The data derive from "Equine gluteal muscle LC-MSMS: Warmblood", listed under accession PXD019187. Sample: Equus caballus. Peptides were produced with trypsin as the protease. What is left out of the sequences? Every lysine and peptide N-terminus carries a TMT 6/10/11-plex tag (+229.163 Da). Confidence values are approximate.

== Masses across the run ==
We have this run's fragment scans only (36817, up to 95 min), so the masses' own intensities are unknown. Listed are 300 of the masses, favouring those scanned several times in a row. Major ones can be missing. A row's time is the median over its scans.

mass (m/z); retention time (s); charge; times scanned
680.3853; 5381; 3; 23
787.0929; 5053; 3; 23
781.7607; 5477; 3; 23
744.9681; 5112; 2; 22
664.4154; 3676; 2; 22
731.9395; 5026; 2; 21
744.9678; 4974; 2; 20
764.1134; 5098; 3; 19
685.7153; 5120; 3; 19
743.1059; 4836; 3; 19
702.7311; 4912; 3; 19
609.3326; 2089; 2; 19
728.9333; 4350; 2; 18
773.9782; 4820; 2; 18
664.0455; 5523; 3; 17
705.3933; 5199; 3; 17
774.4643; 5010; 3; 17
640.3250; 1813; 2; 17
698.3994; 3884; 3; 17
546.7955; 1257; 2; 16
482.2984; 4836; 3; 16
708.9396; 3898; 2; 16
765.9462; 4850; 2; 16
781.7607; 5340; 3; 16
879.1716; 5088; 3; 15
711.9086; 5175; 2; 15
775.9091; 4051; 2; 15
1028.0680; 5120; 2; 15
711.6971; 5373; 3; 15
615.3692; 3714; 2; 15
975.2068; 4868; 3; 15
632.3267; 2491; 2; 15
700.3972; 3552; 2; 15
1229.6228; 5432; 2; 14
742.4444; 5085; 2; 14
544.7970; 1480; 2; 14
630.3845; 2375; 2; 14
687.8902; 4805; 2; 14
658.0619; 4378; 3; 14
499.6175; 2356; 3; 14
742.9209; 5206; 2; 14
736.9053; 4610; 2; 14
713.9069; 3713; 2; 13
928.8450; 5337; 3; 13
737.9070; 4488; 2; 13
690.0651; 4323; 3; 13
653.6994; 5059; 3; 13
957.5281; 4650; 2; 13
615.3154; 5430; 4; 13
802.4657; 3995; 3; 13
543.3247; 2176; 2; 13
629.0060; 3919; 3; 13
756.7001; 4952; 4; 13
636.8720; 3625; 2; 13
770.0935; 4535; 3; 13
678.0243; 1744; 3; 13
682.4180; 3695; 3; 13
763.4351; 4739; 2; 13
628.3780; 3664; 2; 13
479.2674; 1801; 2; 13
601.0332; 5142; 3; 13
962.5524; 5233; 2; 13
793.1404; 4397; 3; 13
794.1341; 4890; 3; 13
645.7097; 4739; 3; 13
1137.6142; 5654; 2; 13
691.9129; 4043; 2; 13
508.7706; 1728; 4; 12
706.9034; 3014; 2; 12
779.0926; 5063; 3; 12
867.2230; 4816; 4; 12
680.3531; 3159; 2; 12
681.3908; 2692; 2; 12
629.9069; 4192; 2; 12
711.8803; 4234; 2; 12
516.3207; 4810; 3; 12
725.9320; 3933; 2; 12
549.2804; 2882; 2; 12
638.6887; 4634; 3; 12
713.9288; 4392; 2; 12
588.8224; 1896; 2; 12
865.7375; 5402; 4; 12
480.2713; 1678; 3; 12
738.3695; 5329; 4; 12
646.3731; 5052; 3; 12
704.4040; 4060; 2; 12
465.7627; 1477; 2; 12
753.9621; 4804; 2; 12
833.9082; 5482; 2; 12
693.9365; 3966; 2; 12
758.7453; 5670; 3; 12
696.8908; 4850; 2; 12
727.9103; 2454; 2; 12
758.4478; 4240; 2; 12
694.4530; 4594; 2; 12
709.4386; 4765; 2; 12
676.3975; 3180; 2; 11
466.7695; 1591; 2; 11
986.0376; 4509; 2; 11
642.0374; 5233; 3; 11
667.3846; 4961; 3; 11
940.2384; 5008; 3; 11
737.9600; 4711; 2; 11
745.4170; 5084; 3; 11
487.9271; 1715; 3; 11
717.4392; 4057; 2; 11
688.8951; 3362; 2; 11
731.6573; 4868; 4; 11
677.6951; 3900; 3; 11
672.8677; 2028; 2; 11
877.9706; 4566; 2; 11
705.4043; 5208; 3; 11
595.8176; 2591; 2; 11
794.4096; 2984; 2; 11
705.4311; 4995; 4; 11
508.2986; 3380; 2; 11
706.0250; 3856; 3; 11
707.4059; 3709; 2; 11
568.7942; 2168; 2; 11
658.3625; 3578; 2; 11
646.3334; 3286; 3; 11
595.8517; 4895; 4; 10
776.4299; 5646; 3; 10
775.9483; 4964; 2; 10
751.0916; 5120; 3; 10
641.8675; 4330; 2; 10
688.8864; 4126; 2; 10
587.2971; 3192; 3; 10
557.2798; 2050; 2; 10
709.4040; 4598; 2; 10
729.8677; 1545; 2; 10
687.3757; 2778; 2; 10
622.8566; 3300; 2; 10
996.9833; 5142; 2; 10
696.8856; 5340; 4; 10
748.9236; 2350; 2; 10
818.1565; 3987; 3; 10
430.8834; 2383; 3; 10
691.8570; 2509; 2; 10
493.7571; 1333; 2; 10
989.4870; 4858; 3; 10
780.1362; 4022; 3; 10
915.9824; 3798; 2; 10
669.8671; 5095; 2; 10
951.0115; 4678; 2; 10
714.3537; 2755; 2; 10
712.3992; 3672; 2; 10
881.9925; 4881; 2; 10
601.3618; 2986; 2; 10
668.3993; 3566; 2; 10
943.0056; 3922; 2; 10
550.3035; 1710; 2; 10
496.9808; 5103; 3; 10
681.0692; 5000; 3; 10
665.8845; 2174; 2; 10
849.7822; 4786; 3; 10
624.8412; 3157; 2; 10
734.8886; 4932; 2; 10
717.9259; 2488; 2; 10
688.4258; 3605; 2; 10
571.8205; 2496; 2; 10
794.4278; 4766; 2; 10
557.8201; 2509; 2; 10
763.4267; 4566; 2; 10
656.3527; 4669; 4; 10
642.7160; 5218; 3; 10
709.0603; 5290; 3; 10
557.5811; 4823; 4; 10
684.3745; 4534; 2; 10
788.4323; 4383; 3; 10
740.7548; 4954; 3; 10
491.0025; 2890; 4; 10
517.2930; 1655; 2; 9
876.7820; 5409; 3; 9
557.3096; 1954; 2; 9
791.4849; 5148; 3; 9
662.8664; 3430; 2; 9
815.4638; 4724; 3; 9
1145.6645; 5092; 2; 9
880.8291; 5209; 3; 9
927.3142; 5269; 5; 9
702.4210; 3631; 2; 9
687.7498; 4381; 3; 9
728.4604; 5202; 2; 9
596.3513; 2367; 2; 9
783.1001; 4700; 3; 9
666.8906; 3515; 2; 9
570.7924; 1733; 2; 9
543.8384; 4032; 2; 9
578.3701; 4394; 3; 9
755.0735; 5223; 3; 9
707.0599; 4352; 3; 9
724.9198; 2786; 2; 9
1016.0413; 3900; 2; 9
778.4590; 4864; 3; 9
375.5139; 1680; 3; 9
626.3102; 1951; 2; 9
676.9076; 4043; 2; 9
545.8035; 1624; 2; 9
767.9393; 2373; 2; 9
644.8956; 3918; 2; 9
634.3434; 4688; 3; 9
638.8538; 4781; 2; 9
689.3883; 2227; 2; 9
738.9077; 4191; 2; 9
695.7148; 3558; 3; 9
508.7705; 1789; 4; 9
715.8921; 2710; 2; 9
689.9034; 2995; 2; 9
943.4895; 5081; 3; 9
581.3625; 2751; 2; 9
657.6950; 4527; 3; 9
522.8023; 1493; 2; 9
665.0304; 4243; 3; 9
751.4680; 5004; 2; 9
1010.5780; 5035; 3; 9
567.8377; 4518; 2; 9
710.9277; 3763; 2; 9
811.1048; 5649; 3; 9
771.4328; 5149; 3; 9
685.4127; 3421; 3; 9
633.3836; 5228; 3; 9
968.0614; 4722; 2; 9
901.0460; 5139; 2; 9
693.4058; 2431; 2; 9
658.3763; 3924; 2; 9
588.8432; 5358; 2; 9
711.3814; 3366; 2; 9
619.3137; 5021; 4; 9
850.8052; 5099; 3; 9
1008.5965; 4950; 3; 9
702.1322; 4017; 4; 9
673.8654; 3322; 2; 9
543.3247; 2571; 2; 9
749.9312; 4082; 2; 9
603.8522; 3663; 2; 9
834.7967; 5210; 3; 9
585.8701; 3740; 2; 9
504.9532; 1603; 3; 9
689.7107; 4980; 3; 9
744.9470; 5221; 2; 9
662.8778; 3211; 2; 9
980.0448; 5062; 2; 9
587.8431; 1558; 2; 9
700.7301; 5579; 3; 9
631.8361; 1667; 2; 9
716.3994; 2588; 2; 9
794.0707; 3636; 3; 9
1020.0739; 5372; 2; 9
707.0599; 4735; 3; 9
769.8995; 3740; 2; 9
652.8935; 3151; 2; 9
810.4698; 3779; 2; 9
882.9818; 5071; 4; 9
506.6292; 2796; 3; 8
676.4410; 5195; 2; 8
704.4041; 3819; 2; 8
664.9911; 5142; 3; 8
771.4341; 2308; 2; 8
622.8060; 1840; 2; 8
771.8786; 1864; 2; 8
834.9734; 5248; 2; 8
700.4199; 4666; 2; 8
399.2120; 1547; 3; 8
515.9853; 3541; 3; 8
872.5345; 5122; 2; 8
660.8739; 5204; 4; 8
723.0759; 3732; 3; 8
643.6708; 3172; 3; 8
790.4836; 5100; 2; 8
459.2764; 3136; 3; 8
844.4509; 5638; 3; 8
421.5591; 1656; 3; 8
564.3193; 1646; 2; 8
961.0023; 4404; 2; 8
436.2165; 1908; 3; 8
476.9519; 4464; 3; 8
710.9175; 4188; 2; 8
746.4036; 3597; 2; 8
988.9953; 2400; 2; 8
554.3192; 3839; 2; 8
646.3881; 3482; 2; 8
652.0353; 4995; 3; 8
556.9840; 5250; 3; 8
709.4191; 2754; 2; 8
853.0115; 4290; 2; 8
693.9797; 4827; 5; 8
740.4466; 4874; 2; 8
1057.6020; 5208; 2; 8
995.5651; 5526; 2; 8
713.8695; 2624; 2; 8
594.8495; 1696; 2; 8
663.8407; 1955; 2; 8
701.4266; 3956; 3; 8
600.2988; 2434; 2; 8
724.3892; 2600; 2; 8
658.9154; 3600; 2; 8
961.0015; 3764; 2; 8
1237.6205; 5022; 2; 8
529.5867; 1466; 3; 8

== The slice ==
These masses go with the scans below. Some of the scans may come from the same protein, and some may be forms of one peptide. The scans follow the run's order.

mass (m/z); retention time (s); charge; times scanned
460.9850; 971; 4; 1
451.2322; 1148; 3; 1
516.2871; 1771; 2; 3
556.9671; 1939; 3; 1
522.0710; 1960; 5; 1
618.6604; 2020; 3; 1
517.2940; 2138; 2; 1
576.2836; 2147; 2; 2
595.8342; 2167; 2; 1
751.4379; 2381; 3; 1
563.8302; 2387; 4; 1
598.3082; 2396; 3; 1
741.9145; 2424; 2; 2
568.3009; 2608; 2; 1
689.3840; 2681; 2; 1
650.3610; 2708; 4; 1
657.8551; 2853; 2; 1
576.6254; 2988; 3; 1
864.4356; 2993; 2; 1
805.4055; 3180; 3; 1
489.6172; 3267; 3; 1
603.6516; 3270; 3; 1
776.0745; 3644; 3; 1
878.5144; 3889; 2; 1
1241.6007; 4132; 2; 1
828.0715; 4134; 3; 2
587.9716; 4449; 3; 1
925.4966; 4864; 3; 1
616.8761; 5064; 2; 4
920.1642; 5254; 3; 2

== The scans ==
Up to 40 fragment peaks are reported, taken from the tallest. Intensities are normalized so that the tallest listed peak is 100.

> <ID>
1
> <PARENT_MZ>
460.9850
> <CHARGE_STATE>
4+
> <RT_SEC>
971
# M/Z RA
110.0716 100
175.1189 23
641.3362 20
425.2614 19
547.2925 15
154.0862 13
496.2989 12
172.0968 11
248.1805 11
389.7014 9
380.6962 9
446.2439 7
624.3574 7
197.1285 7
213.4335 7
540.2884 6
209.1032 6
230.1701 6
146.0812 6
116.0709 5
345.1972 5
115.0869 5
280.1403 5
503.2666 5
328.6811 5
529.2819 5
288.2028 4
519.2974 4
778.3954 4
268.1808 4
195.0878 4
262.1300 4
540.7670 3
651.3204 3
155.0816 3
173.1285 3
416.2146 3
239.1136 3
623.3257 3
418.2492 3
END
Matches:
1) DTTHGPQNHQAHLR (99%)
What each peak is:
y1 +R 175.1189
y2 +L 288.2028
y3 +H 425.2614
y4 +A 496.2989
y5 +Q 624.3574
b1 +D 345.1972
b2 +T 446.2439
b3 +T 547.2925
b8^2 540.7670
b3-18 529.2819
a2 418.2492
a3 519.2974
int. GP 155.0816
int. HG 195.0878
int. AH 209.1032
int. TH 239.1136
Imm-H 110.0716
cleaved tag 230.1701

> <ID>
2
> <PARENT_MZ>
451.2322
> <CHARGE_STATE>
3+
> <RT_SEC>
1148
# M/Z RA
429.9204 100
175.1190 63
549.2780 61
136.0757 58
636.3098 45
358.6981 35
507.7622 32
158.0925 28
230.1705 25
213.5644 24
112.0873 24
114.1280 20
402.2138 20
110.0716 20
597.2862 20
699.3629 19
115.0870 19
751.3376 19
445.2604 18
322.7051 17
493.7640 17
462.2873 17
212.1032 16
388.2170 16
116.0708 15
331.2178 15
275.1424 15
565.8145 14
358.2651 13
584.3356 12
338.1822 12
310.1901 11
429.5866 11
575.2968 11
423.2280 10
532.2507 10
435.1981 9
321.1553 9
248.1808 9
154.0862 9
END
Matches:
1) TNRDSPNYR (99%)
What each peak is:
y1 +R 175.1190
y2 +Y 338.1822
y4 +PN 549.2780
y4^2 275.1424
y5 +S 636.3098
y6 +D 751.3376
b1 +T 331.2178
b2 +N 445.2604
b4^2 +RD 358.6981
b5^2 +S 402.2138
b7^2 +PN 507.7622
y1-17 158.0925
y2-17 321.1553
y3-17 435.1981
y4-17 532.2507
b3-17 584.3356
b4-17 699.3629
int. PN 212.1032
Imm-R-17 112.0873
Imm-Y 136.0757
cleaved tag 230.1705

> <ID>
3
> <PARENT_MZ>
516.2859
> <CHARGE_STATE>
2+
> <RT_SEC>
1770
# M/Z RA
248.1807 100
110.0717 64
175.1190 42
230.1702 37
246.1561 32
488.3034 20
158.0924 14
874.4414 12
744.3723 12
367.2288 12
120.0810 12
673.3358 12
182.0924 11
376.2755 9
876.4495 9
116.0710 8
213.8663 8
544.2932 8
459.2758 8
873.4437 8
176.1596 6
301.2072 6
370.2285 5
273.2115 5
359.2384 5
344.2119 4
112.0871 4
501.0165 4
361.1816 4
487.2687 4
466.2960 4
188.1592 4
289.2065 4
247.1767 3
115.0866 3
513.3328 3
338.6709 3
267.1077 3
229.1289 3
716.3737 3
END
Matches:
1) NAEEAIR (99%)
What each peak is:
y1 +R 175.1190
y3 +AI 359.2384
b1 +N 344.2119
b3 +AE 544.2932
b4 +E 673.3358
b5 +A 744.3723
y1-17 158.0924
a5 716.3737
Imm-R-17 112.0871
cleaved tag 230.1702

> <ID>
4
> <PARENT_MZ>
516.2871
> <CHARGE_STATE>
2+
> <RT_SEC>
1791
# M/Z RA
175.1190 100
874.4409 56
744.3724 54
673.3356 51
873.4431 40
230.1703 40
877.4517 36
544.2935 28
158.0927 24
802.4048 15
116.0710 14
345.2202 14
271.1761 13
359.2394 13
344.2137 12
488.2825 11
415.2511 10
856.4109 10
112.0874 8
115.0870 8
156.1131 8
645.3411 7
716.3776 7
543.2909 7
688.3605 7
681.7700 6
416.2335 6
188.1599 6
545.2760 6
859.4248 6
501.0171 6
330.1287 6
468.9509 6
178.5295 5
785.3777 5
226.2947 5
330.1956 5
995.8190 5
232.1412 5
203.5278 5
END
Same precursor as scan 3 and at about the same time. The peaks in common include that scan's b1, b3, b4, b5, y1 and y3.
Matches:
1) NAEEAIR (99%)
What each peak is:
y1 +R 175.1190
y3 +AI 359.2394
y4 +E 488.2825
y6 +AE 688.3605
b1 +N 344.2137
b2 +A 415.2511
b3 +E 544.2935
b4 +E 673.3356
b5 +A 744.3724
y1-17 158.0927
y2-17 271.1761
a4 645.3411
a5 716.3776
int. AEE 330.1287
Imm-R-17 112.0874
cleaved tag 230.1703

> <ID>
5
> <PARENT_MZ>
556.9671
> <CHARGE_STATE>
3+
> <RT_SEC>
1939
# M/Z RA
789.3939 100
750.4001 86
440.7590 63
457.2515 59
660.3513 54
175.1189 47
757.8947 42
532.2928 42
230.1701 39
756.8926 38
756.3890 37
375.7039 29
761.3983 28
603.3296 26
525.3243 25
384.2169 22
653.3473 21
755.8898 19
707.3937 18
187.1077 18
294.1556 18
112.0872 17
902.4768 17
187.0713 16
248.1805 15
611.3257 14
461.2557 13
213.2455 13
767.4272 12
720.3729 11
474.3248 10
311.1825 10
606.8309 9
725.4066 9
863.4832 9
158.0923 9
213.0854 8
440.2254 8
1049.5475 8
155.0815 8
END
Matches:
1) GSSAAGELPGRPGAGR (99%)
What each peak is:
y1 +R 175.1189
y5 457.2515
y8 +PGR 767.4272
y8^2 384.2169
y9^2 +L 440.7590
b3 +GSS 461.2557
b4 +A 532.2928
b5 +A 603.3296
b6 +G 660.3513
b7 +E 789.3939
b8 +L 902.4768
b11^2 +PGR 606.8309
y1-17 158.0923
y5-17 440.2254
y7-17 653.3473
y8-17 750.4001
y8-17^2 375.7039
y9-17 863.4832
y11-17 1049.5475
a7 761.3983
int. PG 155.0815
int. GE 187.0713
int. PGR 311.1825
Imm-R-17 112.0872
cleaved tag 230.1701

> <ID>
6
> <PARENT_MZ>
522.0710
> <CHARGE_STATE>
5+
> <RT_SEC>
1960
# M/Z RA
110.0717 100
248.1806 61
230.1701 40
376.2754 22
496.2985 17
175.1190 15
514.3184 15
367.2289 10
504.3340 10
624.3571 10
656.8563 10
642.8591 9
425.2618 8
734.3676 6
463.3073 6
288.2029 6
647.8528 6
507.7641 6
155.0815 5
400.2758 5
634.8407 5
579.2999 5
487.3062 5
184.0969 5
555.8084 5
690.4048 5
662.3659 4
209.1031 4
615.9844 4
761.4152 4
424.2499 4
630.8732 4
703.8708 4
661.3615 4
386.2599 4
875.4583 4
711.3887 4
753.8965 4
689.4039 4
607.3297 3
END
Against scan 1, the neutral mass is about 765.41 Da heavier. Recurring here: scan 1's y1, y2, y3, y4 and y5.
Matches:
1) IGNPLDRDTTHGPQNHQAHLR (99%)
What each peak is:
y1 +R 175.1190
y2 +L 288.2029
y3 +H 425.2618
y4 +A 496.2985
y5 +Q 624.3571
y6 +H 761.4152
y7 +N 875.4583
y10^2 +GPQ 579.2999
b2 +IG 400.2758
b3 +N 514.3184
b8^2 555.8084
b10^2 +TT 656.8563
b12^2 +HG 753.8965
b15^3 +PQN 615.9844
y5-17 607.3297
int. GP 155.0815
int. AH 209.1031
Imm-H 110.0717
cleaved tag 230.1701

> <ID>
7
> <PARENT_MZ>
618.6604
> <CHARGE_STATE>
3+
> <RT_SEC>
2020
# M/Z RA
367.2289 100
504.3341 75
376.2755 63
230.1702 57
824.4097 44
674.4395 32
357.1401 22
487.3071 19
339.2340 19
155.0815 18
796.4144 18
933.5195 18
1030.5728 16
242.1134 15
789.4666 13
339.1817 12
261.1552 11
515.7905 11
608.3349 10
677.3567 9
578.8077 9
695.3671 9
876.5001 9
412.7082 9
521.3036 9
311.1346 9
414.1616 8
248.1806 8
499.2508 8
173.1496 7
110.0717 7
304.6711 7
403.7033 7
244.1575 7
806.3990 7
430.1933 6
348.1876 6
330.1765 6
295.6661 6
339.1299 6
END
Matches:
1) HPGSSEPGSDGLQK (99%)
What each peak is:
y1 +K 376.2755
y2 +Q 504.3341
y4 +GL 674.4395
y5 +D 789.4666
y6 +S 876.5001
y7 +G 933.5195
y8 +P 1030.5728
y8^2 515.7905
b1 +H 367.2289
b3 +PG 521.3036
b3^2 261.1552
b4 +S 608.3349
b4^2 304.6711
b5 +S 695.3671
b5^2 348.1876
b6 +E 824.4097
b6^2 412.7082
y2-17 487.3071
y2-17^2 244.1575
b4-18^2 295.6661
b5-18 677.3567
b5-18^2 339.1817
b6-18 806.3990
b6-18^2 403.7033
a1 339.2340
a6 796.4144
int. PG 155.0815
int. PGS 242.1134
int. PGSD 357.1401
int. PGSDG 414.1616
Imm-H 110.0717
cleaved tag 230.1702

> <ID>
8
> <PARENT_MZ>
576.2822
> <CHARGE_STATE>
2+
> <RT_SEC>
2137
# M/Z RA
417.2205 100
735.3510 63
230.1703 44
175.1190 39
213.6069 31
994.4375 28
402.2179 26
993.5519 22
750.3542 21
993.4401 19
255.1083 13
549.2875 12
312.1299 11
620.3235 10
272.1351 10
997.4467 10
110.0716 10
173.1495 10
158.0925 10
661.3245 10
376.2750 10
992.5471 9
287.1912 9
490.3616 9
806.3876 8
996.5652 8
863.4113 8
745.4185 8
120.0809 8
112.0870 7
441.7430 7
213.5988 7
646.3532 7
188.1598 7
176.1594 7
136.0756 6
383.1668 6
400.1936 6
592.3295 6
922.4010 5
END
Matches:
1) GDFADAGNR (99%)
What each peak is:
y1 +R 175.1190
y4 +AGN 417.2205
y7 +FAD 750.3542
b1 +G 287.1912
b2 +D 402.2179
b3 +F 549.2875
b4 +A 620.3235
b5 +D 735.3510
b6 +A 806.3876
b7 +G 863.4113
y1-17 158.0925
y2-17 272.1351
y4-17 400.1936
a4 592.3295
Imm-R-17 112.0870
Imm-F 120.0809
cleaved tag 230.1703

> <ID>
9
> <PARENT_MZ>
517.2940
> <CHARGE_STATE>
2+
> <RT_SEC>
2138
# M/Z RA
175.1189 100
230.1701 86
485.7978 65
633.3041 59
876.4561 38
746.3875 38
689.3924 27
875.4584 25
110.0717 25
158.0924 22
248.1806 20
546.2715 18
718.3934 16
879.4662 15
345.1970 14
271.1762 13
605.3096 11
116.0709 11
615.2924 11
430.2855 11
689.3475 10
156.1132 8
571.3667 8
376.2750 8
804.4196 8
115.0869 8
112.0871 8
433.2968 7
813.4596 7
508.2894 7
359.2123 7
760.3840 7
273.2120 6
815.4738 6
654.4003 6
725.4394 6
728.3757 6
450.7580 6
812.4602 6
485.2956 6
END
Matches:
1) DSNSLIR (99%)
What each peak is:
y1 +R 175.1189
y6 689.3924
b1 +D 345.1970
b3 +SN 546.2715
b4 +S 633.3041
b5 +L 746.3875
y1-17 158.0924
y2-17 271.1762
b4-18 615.2924
b5-18 728.3757
a4 605.3096
a5 718.3934
precursor-18^2 508.2894
Imm-R-17 112.0871
cleaved tag 230.1701

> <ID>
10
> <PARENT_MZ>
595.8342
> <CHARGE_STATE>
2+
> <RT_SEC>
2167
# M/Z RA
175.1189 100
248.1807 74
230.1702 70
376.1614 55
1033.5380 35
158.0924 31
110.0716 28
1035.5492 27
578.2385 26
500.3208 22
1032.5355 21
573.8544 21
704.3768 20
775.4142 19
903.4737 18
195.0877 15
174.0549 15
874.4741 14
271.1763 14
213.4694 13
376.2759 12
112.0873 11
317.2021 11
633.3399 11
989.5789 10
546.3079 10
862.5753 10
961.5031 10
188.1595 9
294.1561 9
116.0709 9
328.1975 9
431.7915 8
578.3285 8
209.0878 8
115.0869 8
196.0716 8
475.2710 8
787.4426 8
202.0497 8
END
Matches:
1) SSAASAAAGLR (99%)
What each peak is:
y1 +R 175.1189
y9 787.4426
y10 +S 874.4741
b1 +S 317.2021
b3 +SA 475.2710
b4 +A 546.3079
b5 +S 633.3399
b6 +A 704.3768
b7 +A 775.4142
b9 +AG 903.4737
y1-17 158.0924
y2-17 271.1763
y3-17 328.1975
Imm-R-17 112.0873
cleaved tag 230.1702

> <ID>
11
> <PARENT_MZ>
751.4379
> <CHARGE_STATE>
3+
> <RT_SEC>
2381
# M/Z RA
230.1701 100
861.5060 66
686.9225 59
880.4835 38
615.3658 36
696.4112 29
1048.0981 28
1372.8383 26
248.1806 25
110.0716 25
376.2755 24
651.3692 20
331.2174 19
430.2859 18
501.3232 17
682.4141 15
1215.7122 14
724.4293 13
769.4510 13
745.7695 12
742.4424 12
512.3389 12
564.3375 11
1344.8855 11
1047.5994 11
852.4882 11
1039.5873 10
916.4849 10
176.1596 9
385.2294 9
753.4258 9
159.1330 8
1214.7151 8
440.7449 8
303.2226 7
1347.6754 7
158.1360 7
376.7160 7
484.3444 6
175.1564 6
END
Matches:
1) TVANHQPGKPLSGMK (99%)
What each peak is:
y1 +K 376.2755
y3 +GM 564.3375
y4 +S 651.3692
y6 +PL 861.5060
y9 +PGK 1372.8383
y9^2 686.9225
b1 +T 331.2174
b2 +V 430.2859
b3 +A 501.3232
b4 +N 615.3658
b5^2 +H 376.7160
b6 +Q 880.4835
b6^2 440.7449
b9^2 +PGK 696.4112
y10-17^2 742.4424
a1 303.2226
a6 852.4882
precursor-17^3 745.7695
int. PGK 512.3389
Imm-H 110.0716
cleaved tag 230.1701

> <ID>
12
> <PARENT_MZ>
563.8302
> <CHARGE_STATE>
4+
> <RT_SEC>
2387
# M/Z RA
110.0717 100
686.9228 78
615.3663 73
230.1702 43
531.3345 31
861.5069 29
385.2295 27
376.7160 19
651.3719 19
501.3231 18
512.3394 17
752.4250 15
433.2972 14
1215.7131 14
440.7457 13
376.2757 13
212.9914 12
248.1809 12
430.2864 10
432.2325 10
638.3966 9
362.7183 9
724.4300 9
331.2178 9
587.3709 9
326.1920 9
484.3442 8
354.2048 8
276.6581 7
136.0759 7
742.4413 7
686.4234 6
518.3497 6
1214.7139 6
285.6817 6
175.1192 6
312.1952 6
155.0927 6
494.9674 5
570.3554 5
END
Same neutral mass as scan 11, at another charge and at about the same time. The peaks in common include that scan's b3, b4, b5^2, b6^2, y1, y4, y6 and y9^2.
Matches:
1) TVANHQPGKPLSGMK (99%)
What each peak is:
y1 +K 376.2757
y4 +SGM 651.3719
y4^2 326.1920
y6 +PL 861.5069
y8^2 +GK 638.3966
y9^2 +P 686.9228
b1 +T 331.2178
b2 +V 430.2864
b3 +A 501.3231
b4 +N 615.3663
b5 +H 752.4250
b5^2 376.7160
b6^2 +Q 440.7457
y10-17^2 742.4413
b6-17^2 432.2325
a4 587.3709
a5 724.4300
int. PGK 512.3394
Imm-H 110.0717
cleaved tag 230.1702

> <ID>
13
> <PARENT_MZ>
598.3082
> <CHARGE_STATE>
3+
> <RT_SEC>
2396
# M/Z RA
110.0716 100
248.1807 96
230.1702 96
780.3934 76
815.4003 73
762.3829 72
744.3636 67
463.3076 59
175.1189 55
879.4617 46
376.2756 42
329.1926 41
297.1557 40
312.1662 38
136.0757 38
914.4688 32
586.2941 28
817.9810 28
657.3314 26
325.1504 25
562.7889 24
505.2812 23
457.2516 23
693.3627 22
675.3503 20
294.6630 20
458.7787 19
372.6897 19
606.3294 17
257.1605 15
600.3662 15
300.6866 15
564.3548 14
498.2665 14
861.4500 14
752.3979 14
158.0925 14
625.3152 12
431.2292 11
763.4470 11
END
Matches:
1) SSTTSSVVASAEQPGR (99%)
What each peak is:
y1 +R 175.1189
y3 +PG 329.1926
y4 +Q 457.2516
y5 +E 586.2941
y6 +A 657.3314
y7 +S 744.3636
y7^2 372.6897
y8 +A 815.4003
y9 +V 914.4688
b3 +SST 505.2812
b4 +T 606.3294
b5 +S 693.3627
b6 +S 780.3934
b7 +V 879.4617
y1-17 158.0925
y3-17 312.1662
y10-18^2 498.2665
b5-18 675.3503
b6-18 762.3829
b7-18 861.4500
a6 752.3979
cleaved tag 230.1702

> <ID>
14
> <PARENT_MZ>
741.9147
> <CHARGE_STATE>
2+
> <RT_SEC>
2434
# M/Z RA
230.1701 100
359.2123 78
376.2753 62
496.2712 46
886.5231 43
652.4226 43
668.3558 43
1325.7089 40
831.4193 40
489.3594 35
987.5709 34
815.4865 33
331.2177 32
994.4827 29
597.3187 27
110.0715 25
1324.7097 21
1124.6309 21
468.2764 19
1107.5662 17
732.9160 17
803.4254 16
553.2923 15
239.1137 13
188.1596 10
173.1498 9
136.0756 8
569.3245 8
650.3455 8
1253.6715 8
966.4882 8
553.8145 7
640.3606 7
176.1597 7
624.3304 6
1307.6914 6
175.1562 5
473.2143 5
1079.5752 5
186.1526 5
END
Matches:
1) EEPFVFEK (75%)
2) HEANNAQLK (10%)
The fragments do not clearly separate these candidates.
What each peak is (top candidate):
y1 +K 376.2753
y7 1124.6309
b1 +E 359.2123
b5 831.4193
b7 +FE 1107.5662
y7-18^2 553.8145
a1 331.2177
precursor-18^2 732.9160
cleaved tag 230.1701

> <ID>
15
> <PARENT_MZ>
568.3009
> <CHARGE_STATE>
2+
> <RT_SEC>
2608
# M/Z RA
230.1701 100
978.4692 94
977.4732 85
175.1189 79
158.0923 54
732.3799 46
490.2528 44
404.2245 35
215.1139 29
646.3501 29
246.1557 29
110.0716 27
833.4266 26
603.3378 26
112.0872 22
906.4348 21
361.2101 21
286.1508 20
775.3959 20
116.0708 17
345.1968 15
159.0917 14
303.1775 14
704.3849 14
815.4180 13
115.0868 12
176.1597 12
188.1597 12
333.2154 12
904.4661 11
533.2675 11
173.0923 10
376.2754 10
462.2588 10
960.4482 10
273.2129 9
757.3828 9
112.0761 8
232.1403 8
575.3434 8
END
Matches:
1) MELETAGR (99%)
What each peak is:
y1 +R 175.1189
y2 +G 232.1403
y3 +A 303.1775
y4 +T 404.2245
y5 +E 533.2675
y6 +L 646.3501
y7 +E 775.3959
b1 +M 361.2101
b2 +E 490.2528
b3 +L 603.3378
b4 +E 732.3799
b5 +T 833.4266
b6 +A 904.4661
y1-17 158.0923
y2-17 215.1139
y3-17 286.1508
y7-18 757.3828
b5-18 815.4180
a1 333.2154
a2 462.2588
a3 575.3434
a4 704.3849
int. TA 173.0923
Imm-R-17 112.0872
cleaved tag 230.1701

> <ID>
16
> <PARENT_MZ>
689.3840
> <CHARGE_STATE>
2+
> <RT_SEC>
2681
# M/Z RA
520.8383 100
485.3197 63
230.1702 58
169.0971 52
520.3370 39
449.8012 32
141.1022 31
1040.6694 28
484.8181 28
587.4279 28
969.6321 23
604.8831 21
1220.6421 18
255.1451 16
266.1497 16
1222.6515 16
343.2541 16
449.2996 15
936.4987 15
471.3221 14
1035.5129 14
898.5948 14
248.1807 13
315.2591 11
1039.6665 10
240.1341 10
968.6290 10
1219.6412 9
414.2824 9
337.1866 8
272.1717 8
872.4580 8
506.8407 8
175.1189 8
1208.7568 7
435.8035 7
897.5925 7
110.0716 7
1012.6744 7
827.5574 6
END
Matches:
1) LYTASGNVAPR (90%)
What each peak is:
y1 +R 175.1189
y2 +P 272.1717
y9 872.4580
y10 +Y 1035.5129
b1 +L 343.2541
b7 936.4987
y2-17 255.1451
a1 315.2591
cleaved tag 230.1702

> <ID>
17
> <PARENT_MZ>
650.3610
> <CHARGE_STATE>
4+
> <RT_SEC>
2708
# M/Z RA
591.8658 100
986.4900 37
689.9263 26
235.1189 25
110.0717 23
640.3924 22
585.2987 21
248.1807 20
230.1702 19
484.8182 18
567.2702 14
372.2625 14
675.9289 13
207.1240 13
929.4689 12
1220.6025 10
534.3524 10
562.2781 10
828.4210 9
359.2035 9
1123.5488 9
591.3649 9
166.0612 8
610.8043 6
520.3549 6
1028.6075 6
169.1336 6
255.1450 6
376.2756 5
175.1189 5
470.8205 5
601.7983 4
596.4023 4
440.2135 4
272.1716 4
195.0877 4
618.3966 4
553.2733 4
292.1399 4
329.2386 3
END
Matches:
1) VGKPQVDPVPHGTGSVPESPR (99%)
What each peak is:
y1 +R 175.1189
y2 +P 272.1716
y3 +S 359.2035
y5 +PE 585.2987
y8 +GSV 828.4210
y9 +T 929.4689
y10 +G 986.4900
y11 +H 1123.5488
y11^2 562.2781
y12 +P 1220.6025
y12^2 610.8043
b1 +V 329.2386
b3^2 +GK 372.2625
b5^2 +PQ 484.8182
b6^2 +V 534.3524
b7^2 +D 591.8658
b8^2 +P 640.3924
b9^2 +V 689.9263
y2-17 255.1450
y11-18^2 553.2733
y12-18^2 601.7983
int. HG 195.0877
int. PH-28 207.1240
int. PH 235.1189
int. PHG 292.1399
int. PQVD 440.2135
Imm-H 110.0717
cleaved tag 230.1702

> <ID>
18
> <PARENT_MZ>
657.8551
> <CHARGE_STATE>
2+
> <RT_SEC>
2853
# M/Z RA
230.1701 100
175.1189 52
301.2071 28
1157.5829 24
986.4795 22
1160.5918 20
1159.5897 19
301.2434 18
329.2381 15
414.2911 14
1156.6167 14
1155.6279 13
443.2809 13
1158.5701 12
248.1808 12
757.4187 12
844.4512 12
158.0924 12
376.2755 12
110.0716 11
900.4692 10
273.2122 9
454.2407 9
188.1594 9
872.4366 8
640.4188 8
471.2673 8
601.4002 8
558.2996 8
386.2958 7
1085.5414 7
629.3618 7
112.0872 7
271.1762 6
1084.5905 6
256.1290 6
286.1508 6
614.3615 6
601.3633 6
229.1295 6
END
Matches:
1) VNWQSPAGAR (99%)
What each peak is:
y1 +R 175.1189
y5 471.2673
y6 +S 558.2996
y8 +WQ 872.4366
y9 +N 986.4795
b1 +V 329.2381
b2 +N 443.2809
b3 +W 629.3618
b4 +Q 757.4187
b5 +S 844.4512
y1-17 158.0924
y2-17 229.1295
y3-17 286.1508
y5-17 454.2407
a1 301.2434
a3 601.3633
int. SPA 256.1290
Imm-R-17 112.0872
cleaved tag 230.1701

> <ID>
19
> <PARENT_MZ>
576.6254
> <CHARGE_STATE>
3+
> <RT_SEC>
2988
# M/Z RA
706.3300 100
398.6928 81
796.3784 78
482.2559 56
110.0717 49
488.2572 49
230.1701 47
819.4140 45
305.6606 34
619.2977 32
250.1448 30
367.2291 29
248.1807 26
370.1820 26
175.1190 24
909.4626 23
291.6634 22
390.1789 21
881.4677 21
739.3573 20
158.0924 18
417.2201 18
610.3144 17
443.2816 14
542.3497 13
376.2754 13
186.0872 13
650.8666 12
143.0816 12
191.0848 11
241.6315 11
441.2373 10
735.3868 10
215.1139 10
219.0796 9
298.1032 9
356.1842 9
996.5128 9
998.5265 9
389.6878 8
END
Matches:
1) HDQEGLLSMANAGR (99%)
What each peak is:
y1 +R 175.1190
y4 +NAG 417.2201
y5 +A 488.2572
y6 +M 619.2977
y7 +S 706.3300
y8 +L 819.4140
b1 +H 367.2291
b2 +D 482.2559
b2^2 241.6315
b3 +Q 610.3144
b3^2 305.6606
b4 +E 739.3573
b4^2 370.1820
b5 +G 796.3784
b5^2 398.6928
b6 +L 909.4626
y1-17 158.0924
y2-17 215.1139
b5-18^2 389.6878
b5-17^2 390.1789
a6 881.4677
int. AN 186.0872
int. SM-28 191.0848
int. SM 219.0796
Imm-H 110.0717
cleaved tag 230.1701

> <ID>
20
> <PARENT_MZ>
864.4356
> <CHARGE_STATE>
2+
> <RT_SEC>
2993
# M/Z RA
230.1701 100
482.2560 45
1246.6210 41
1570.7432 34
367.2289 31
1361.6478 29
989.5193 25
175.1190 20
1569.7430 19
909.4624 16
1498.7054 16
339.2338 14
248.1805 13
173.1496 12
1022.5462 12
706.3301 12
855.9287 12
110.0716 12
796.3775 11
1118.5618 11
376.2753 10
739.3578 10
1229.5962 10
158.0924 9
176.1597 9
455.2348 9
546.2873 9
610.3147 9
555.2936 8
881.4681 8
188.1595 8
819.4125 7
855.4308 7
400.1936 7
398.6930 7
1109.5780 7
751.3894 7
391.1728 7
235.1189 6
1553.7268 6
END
The same neutral mass as scan 19, at another charge and at about the same time. The peaks in common include scan 19's b2, b3, b4, b5, b6, y1, y7 and y8.
Matches:
1) HDQEGLLSMANAGR (99%)
What each peak is:
y1 +R 175.1190
y7 706.3301
y8 +L 819.4125
y10 +GL 989.5193
y11 +E 1118.5618
y12 +Q 1246.6210
y13 +D 1361.6478
b1 +H 367.2289
b2 +D 482.2560
b3 +Q 610.3147
b4 +E 739.3578
b5 +G 796.3775
b6 +L 909.4624
b7 +L 1022.5462
b8 +S 1109.5780
b8^2 555.2936
y1-17 158.0924
y4-17 400.1936
y12-17 1229.5962
b8-18^2 546.2873
a1 339.2338
a6 881.4681
precursor-18^2 855.4308
precursor-17^2 855.9287
Imm-H 110.0716
cleaved tag 230.1701

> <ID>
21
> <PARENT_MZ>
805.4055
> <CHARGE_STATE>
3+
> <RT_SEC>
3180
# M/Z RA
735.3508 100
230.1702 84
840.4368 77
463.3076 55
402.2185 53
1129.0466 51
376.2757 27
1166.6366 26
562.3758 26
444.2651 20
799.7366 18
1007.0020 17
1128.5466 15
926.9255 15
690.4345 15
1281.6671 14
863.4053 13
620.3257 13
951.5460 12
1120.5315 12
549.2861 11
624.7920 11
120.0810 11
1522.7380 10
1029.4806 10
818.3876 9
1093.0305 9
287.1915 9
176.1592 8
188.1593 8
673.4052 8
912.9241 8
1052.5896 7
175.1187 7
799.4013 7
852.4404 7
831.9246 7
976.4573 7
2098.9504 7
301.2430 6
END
Compared with scan 8, this peptide measures about 1262.64 Da heavier. Shared peaks include scan 8's b1, b2, b3, b4, b5 and b7.
Matches:
1) GDFADAGNRDNTFNQVSK (99%)
What each peak is:
y1 +K 376.2757
y2 +S 463.3076
y3 +V 562.3758
y4 +Q 690.4345
y6 +FN 951.5460
y7 +T 1052.5896
y8 +N 1166.6366
y9 +D 1281.6671
y13^2 840.4368
y16^2 +FAD 1007.0020
b1 +G 287.1915
b2 +D 402.2185
b3 +F 549.2861
b4 +A 620.3257
b5 +D 735.3508
b7 +AG 863.4053
b10^2 +NRD 624.7920
b15^2 926.9255
b16^2 +V 976.4573
y4-17 673.4052
y13-17^2 831.9246
precursor-18^3 799.4013
precursor-17^3 799.7366
Imm-F 120.0810
cleaved tag 230.1702

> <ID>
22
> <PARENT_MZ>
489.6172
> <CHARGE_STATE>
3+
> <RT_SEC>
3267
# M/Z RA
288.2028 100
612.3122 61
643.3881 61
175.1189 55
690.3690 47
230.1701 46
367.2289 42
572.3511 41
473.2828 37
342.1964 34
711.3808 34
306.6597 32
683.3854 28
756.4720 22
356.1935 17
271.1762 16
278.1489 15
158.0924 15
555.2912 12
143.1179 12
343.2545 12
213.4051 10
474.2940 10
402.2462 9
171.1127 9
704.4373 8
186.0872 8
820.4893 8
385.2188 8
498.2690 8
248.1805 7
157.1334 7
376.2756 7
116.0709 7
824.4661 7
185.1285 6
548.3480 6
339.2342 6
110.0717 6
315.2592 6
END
Matches:
1) HMGGVLAVANIR (99%)
What each peak is:
y1 +R 175.1189
y2 +I 288.2028
y3 +N 402.2462
y4 +A 473.2828
y5 +V 572.3511
y6 +A 643.3881
y7 +L 756.4720
b1 +H 367.2289
b2 +M 498.2690
b3 +G 555.2912
b3^2 278.1489
b4 +G 612.3122
b4^2 306.6597
b5 +V 711.3808
b5^2 356.1935
b6 +L 824.4661
y1-17 158.0924
y2-17 271.1762
y3-17 385.2188
a1 339.2342
a5 683.3854
int. AV-28 143.1179
int. LA-28 157.1334
int. AV 171.1127
int. LA 185.1285
int. AN 186.0872
Imm-H 110.0717
cleaved tag 230.1701
y4 iso1 474.2940

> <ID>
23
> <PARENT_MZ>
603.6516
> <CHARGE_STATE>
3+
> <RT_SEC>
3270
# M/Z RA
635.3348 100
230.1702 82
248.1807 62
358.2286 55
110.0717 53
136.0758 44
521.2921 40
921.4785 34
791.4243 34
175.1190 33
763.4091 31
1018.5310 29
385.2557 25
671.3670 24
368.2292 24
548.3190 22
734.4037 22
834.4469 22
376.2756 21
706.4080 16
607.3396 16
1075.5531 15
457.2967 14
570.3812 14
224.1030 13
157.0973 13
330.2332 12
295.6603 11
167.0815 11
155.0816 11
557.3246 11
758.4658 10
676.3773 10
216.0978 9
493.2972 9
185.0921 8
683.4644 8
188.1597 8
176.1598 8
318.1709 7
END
Matches:
1) QYNVGPSASQYPLR (99%)
What each peak is:
y1 +R 175.1190
y3 +PL 385.2557
y4 +Y 548.3190
y5 +Q 676.3773
y6 +S 763.4091
y7 +A 834.4469
y8 +S 921.4785
y9 +P 1018.5310
y10 +G 1075.5531
b1 +Q 358.2286
b2 +Y 521.2921
b3 +N 635.3348
b4 +V 734.4037
b5 +G 791.4243
y3-17 368.2292
a1 330.2332
a2 493.2972
a3 607.3396
a4 706.4080
int. GP 155.0816
int. VG 157.0973
int. PS-18 167.0815
int. PS 185.0921
int. SQ 216.0978
Imm-Y 136.0758
cleaved tag 230.1702

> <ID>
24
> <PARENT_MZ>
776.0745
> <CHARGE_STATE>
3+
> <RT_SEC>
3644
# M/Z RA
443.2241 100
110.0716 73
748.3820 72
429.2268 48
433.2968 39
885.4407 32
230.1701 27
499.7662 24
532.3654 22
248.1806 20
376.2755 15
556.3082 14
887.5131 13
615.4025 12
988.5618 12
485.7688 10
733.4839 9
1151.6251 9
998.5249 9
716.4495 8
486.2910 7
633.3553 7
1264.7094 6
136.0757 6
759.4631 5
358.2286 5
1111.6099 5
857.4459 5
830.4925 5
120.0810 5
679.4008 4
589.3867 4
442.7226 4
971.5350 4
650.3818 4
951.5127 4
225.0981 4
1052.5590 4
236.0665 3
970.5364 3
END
Matches:
1) QQFDHILYTGNTM[+15.9949]VGK (99%)
What each peak is:
y1 +K 376.2755
y2 +G 433.2968
y3 +V 532.3654
y4 +M[+15.9949] 679.4008
y7 +GNT 951.5127
y8 +T 1052.5590
b1 +Q 358.2286
b2 +Q 486.2910
b3 +F 633.3553
b4 +D 748.3820
b5 +H 885.4407
b5^2 443.2241
b6 +I 998.5249
b6^2 499.7662
b7 +L 1111.6099
b7^2 556.3082
y4-64 615.4025
y5-64 716.4495
y6-64 830.4925
y7-64 887.5131
y8-64 988.5618
y9-64 1151.6251
y10-64 1264.7094
a5 857.4459
a6 970.5364
Imm-H 110.0716
Imm-F 120.0810
Imm-Y 136.0757
cleaved tag 230.1701

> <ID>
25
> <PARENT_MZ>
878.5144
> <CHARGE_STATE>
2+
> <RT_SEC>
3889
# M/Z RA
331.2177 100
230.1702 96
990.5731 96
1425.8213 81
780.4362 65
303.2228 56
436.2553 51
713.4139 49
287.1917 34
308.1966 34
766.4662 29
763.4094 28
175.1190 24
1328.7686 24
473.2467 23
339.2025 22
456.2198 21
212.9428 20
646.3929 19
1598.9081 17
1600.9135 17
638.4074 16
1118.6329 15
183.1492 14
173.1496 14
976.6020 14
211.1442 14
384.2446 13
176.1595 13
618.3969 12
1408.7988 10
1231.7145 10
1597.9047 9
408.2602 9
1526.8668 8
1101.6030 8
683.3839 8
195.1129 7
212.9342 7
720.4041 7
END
Matches:
1) TPPLQPLPPLPSNR (99%)
What each peak is:
y1 +R 175.1190
y4 +PSN 473.2467
y6 +PL 683.3839
y7 +P 780.4362
y9 +PL 990.5731
y10 +Q 1118.6329
y11 +L 1231.7145
y12 +P 1328.7686
y13 +P 1425.8213
y13^2 713.4139
b1 +T 331.2177
b4 +PPL 638.4074
b5 +Q 766.4662
b7 +PL 976.6020
y4-17 456.2198
y7-17 763.4094
y10-17 1101.6030
y13-17 1408.7988
a1 303.2228
int. PL-28 183.1492
int. PP 195.1129
int. PL 211.1442
int. PPL 308.1966
int. PLQ 339.2025
int. PPLQ 436.2553
int. PPLQPL 646.3929
cleaved tag 230.1702

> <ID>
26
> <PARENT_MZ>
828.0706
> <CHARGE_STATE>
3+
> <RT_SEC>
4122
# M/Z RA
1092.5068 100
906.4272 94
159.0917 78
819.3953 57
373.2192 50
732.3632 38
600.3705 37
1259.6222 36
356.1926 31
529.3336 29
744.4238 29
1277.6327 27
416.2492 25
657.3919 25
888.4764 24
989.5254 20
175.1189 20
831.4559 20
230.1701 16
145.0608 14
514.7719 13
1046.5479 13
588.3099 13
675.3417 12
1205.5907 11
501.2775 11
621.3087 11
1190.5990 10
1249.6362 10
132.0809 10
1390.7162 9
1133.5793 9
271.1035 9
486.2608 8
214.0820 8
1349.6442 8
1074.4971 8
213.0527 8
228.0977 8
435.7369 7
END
Matches:
1) WIAGSSGTGSGSIWSSGSSQPTR (99%)
What each peak is:
y1 +R 175.1189
y3 +PT 373.2192
y4 +Q 501.2775
y5 +S 588.3099
y6 +S 675.3417
y7 +G 732.3632
y8 +S 819.3953
y9 +S 906.4272
y10 +W 1092.5068
y11 +I 1205.5907
y13 +GS 1349.6442
b1 +W 416.2492
b2 +I 529.3336
b3 +A 600.3705
b4 +G 657.3919
b5 +S 744.4238
b6 +S 831.4559
b7 +G 888.4764
b8 +T 989.5254
b9 +G 1046.5479
b10 +S 1133.5793
b11 +G 1190.5990
b12 +S 1277.6327
b13 +I 1390.7162
y3-17 356.1926
y10-18 1074.4971
b12-18 1259.6222
a12 1249.6362
int. GS 145.0608
Imm-W 159.0917
cleaved tag 230.1701

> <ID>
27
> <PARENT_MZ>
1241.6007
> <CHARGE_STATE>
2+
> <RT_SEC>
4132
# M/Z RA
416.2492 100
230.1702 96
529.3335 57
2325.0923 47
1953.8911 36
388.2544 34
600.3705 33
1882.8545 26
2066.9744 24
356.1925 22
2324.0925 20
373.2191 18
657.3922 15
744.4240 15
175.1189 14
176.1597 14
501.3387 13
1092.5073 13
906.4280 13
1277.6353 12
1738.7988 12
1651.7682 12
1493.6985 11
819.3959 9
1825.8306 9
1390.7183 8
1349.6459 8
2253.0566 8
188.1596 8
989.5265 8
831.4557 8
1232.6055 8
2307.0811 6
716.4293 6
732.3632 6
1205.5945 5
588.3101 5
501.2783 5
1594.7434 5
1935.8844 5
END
Same neutral mass as scan 26, at another charge and at about the same time. Recurring here: that scan's y4, y5, y7, y8, y9, y10, y11 and y13.
Matches:
1) WIAGSSGTGSGSIWSSGSSQPTR (99%)
What each peak is:
y1 +R 175.1189
y3 +PT 373.2191
y4 +Q 501.2783
y5 +S 588.3101
y7 +GS 732.3632
y8 +S 819.3959
y9 +S 906.4280
y10 +W 1092.5073
y11 +I 1205.5945
y13 +GS 1349.6459
y15 +GS 1493.6985
y16 +T 1594.7434
y17 +G 1651.7682
y18 +S 1738.7988
y19 +S 1825.8306
y20 +G 1882.8545
y21 +A 1953.8911
y22 +I 2066.9744
b1 +W 416.2492
b2 +I 529.3335
b3 +A 600.3705
b4 +G 657.3922
b5 +S 744.4240
b6 +S 831.4557
b8 +GT 989.5265
b12 1277.6353
b13 +I 1390.7183
y3-17 356.1925
y21-18 1935.8844
a1 388.2544
a2 501.3387
a5 716.4293
precursor-18^2 1232.6055
cleaved tag 230.1702

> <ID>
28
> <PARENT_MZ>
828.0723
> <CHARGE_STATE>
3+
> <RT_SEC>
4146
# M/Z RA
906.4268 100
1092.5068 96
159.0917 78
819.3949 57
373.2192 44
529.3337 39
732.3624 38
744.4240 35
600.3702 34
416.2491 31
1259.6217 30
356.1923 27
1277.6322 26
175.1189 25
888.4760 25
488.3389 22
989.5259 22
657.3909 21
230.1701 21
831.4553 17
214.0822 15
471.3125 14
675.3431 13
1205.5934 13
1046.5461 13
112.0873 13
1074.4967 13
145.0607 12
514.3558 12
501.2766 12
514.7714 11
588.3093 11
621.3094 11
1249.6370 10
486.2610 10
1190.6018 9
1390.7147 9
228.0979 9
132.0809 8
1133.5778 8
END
Same precursor as scan 26 and at about the same time. Recurring here: scan 26's y4, y5, y6, y7, y8, y9, y10 and y11.
Matches:
1) WIAGSSGTGSGSIWSSGSSQPTR (99%)
What each peak is:
y1 +R 175.1189
y3 +PT 373.2192
y4 +Q 501.2766
y5 +S 588.3093
y6 +S 675.3431
y7 +G 732.3624
y8 +S 819.3949
y9 +S 906.4268
y10 +W 1092.5068
y11 +I 1205.5934
b1 +W 416.2491
b2 +I 529.3337
b3 +A 600.3702
b4 +G 657.3909
b5 +S 744.4240
b6 +S 831.4553
b7 +G 888.4760
b8 +T 989.5259
b9 +G 1046.5461
b10 +S 1133.5778
b11 +G 1190.6018
b12 +S 1277.6322
b13 +I 1390.7147
y3-17 356.1923
y10-18 1074.4967
b12-18 1259.6217
a12 1249.6370
int. GS 145.0607
Imm-R-17 112.0873
Imm-W 159.0917
cleaved tag 230.1701

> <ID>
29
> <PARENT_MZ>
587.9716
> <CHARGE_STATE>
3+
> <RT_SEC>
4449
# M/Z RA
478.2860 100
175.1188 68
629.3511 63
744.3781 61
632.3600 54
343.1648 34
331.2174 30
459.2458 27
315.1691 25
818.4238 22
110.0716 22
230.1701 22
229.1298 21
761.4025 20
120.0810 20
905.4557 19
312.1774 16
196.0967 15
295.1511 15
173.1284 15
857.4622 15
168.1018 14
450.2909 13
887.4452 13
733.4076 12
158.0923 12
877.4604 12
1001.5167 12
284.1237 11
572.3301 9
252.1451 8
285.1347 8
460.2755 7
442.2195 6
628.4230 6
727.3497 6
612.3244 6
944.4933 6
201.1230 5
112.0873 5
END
Matches:
1) TFPGEGSLDGLFHR (99%)
What each peak is:
y1 +R 175.1188
y2 +H 312.1774
y3 +F 459.2458
y4 +L 572.3301
y5 +G 629.3511
y6 +D 744.3781
y7 +L 857.4622
y8 +S 944.4933
y9 +G 1001.5167
b1 +T 331.2174
b2 +F 478.2860
b4 +PG 632.3600
b5 +E 761.4025
b6 +G 818.4238
b7 +S 905.4557
y1-17 158.0923
y2-17 295.1511
y3-17 442.2195
y5-17 612.3244
y6-17 727.3497
b2-18 460.2755
b7-18 887.4452
a2 450.2909
a5 733.4076
a7 877.4604
int. SL-28 173.1284
int. SL 201.1230
int. PGE 284.1237
int. FH 285.1347
Imm-H 110.0716
Imm-R-17 112.0873
Imm-F 120.0810
cleaved tag 230.1701

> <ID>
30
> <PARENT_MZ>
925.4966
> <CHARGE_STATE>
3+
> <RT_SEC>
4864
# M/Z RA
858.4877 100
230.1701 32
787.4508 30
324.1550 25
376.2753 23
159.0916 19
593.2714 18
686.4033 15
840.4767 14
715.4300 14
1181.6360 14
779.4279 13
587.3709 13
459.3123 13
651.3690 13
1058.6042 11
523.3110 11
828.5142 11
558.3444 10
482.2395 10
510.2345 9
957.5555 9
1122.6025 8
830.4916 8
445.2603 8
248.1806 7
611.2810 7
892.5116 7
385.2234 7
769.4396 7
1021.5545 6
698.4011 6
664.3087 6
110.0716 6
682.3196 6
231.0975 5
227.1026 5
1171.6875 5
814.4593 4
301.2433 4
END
Matches:
1) SQLQTAPPEWTALTEIQQM[+15.9949]K (99%)
What each peak is:
y1 +K 376.2753
y2 +M[+15.9949] 523.3110
y3 +Q 651.3690
y4 +Q 779.4279
y5 +I 892.5116
y6 +E 1021.5545
y7 +T 1122.6025
b2 +SQ 445.2603
b3 +L 558.3444
b4 +Q 686.4033
b5 +T 787.4508
b6 +A 858.4877
b9 +PPE 1181.6360
y2-64 459.3123
y3-64 587.3709
y4-64 715.4300
y5-64 828.5142
y6-64 957.5555
y7-64 1058.6042
y8-64 1171.6875
b5-18 769.4396
b6-18 840.4767
a6 830.4916
int. PE 227.1026
int. TE 231.0975
int. PPE 324.1550
int. PPEW 510.2345
int. PPEWT 611.2810
int. PPEWTA 682.3196
Imm-W 159.0916
cleaved tag 230.1701

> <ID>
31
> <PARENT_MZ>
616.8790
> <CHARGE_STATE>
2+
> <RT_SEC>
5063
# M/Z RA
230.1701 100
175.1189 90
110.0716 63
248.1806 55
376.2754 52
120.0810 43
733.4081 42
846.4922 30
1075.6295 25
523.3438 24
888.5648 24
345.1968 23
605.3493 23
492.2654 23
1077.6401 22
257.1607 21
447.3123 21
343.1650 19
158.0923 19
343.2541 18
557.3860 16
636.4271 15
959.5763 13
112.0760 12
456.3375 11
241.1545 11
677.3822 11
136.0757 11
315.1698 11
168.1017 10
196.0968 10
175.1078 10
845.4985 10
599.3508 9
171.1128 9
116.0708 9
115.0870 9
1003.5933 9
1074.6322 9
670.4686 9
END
Matches:
1) DFIQLLVR (99%)
What each peak is:
y1 +R 175.1189
y7 888.5648
b1 +D 345.1968
b2 +F 492.2654
b3 +I 605.3493
b4 +Q 733.4081
b5 +L 846.4922
b6 +L 959.5763
y1-17 158.0923
y2-17 257.1607
Imm-F 120.0810
cleaved tag 230.1701

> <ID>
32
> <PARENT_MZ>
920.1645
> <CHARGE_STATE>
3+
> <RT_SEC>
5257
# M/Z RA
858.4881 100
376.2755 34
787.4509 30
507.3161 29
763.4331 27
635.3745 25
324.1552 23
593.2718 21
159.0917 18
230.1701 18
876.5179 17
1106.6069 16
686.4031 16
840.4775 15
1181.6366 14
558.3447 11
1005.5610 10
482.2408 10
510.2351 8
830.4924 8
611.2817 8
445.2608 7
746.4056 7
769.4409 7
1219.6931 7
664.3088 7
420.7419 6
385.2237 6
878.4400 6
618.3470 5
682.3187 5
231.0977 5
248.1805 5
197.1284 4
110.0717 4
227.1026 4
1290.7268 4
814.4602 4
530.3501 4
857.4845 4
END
Against scan 30, this peptide measures about 16.00 Da lighter. Shared peaks include that scan's b2, b3, b4, b5, b6, b9 and y1. Moved by the same mass: that scan's y2 to 507.3161, y3 to 635.3745, y4 to 763.4331, y5 to 876.5179, y6 to 1005.5610.
Matches:
1) SQLQTAPPEWTALTEIQQMK (99%)
What each peak is:
y1 +K 376.2755
y2 +M 507.3161
y3 +Q 635.3745
y4 +Q 763.4331
y5 +I 876.5179
y6 +E 1005.5610
y7 +T 1106.6069
y8 +L 1219.6931
y9 +A 1290.7268
b2 +SQ 445.2608
b3 +L 558.3447
b4 +Q 686.4031
b5 +T 787.4509
b6 +A 858.4881
b9 +PPE 1181.6366
y3-17 618.3470
y4-17 746.4056
b5-18 769.4409
b6-18 840.4775
a3 530.3501
a6 830.4924
int. PE 227.1026
int. TE 231.0977
int. PPE 324.1552
int. PPEW 510.2351
int. PPEWT 611.2817
int. PPEWTA 682.3187
Imm-W 159.0917
cleaved tag 230.1701

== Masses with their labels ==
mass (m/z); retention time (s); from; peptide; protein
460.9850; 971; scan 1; DTTHGPQNHQAHLR; ALDH1L1
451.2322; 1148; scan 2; TNRDSPNYR; PREP
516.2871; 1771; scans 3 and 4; NAEEAIR; ALDH3A2
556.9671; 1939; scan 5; GSSAAGELPGRPGAGR; C4orf54
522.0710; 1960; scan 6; IGNPLDRDTTHGPQNHQAHLR; ALDH1L1
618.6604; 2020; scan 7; HPGSSEPGSDGLQK; FGA
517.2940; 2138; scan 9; DSNSLIR; FGA
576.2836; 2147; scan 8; GDFADAGNR; FGA
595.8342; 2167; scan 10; SSAASAAAGLR; C4orf54
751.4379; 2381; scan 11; TVANHQPGKPLSGMK; COQ3
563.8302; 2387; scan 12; TVANHQPGKPLSGMK; COQ3
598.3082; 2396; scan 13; SSTTSSVVASAEQPGR; PPP1R2
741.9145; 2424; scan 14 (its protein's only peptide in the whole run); EEPFVFEK (uncertain); PLCB2, if the peptide is right (rests on one peptide)
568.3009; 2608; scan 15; MELETAGR; FGA
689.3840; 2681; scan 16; LYTASGNVAPR; TMEM177
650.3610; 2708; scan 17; VGKPQVDPVPHGTGSVPESPR; FGA
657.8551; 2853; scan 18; VNWQSPAGAR; TMEM177
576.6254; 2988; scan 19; HDQEGLLSMANAGR; PPID
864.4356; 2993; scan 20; HDQEGLLSMANAGR; PPID
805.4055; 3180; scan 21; GDFADAGNRDNTFNQVSK; FGA
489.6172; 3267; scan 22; HMGGVLAVANIR; PREP
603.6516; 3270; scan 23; QYNVGPSASQYPLR; FN1
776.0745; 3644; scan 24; QQFDHILYTGNTM[+15.9949]VGK; ALDH3A2
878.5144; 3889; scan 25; TPPLQPLPPLPSNR; C4orf54
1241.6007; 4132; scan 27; WIAGSSGTGSGSIWSSGSSQPTR; FGA
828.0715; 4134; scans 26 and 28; WIAGSSGTGSGSIWSSGSSQPTR; FGA
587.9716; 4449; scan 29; TFPGEGSLDGLFHR; FGA
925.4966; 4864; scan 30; SQLQTAPPEWTALTEIQQM[+15.9949]K; FGA
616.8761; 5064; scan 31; DFIQLLVR; ALDH1L1
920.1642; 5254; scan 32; SQLQTAPPEWTALTEIQQMK; FGA

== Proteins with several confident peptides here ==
- Scans 1, 6 and 31: 3 peptides of 10-formyltetrahydrofolate dehydrogenase (ALDH1L1, H9H007). These scans cover residues 398-405 and 748-768 of its 914 residues.
- Scans 2 and 22: 2 peptides of Prolyl endopeptidase (PREP, F6YNM7). These scans cover residues 297-305 and 487-498 of its 703 residues.
- Scans 3, 4 and 24: 2 peptides of Aldehyde dehydrogenase (ALDH3A2, A0A3Q2HBG5). These scans cover residues 176-191 and 344-350 of its 524 residues.
- Scans 5, 10 and 25: 3 peptides of Chromosome 4 open reading frame 54 (C4orf54, A0A3Q2HZT9). These scans cover residues 679-689, 1380-1393 and 1475-1490 of its 1791 residues.
- Scans 7, 8, 9, 15, 17, 21, 26, 27, 28, 29, 30 and 32: 9 peptides of Fibrinogen alpha chain (FGA, A0A3Q2HTG2). These scans cover residues 98-104, 112-129, 236-284, 451-464, 476-498 and 608-621 of its 733 residues.
- Scans 16 and 18: 2 peptides of Transmembrane protein 177 (TMEM177, F6QK19). These scans cover residues 129-138 and 271-281 of its 311 residues.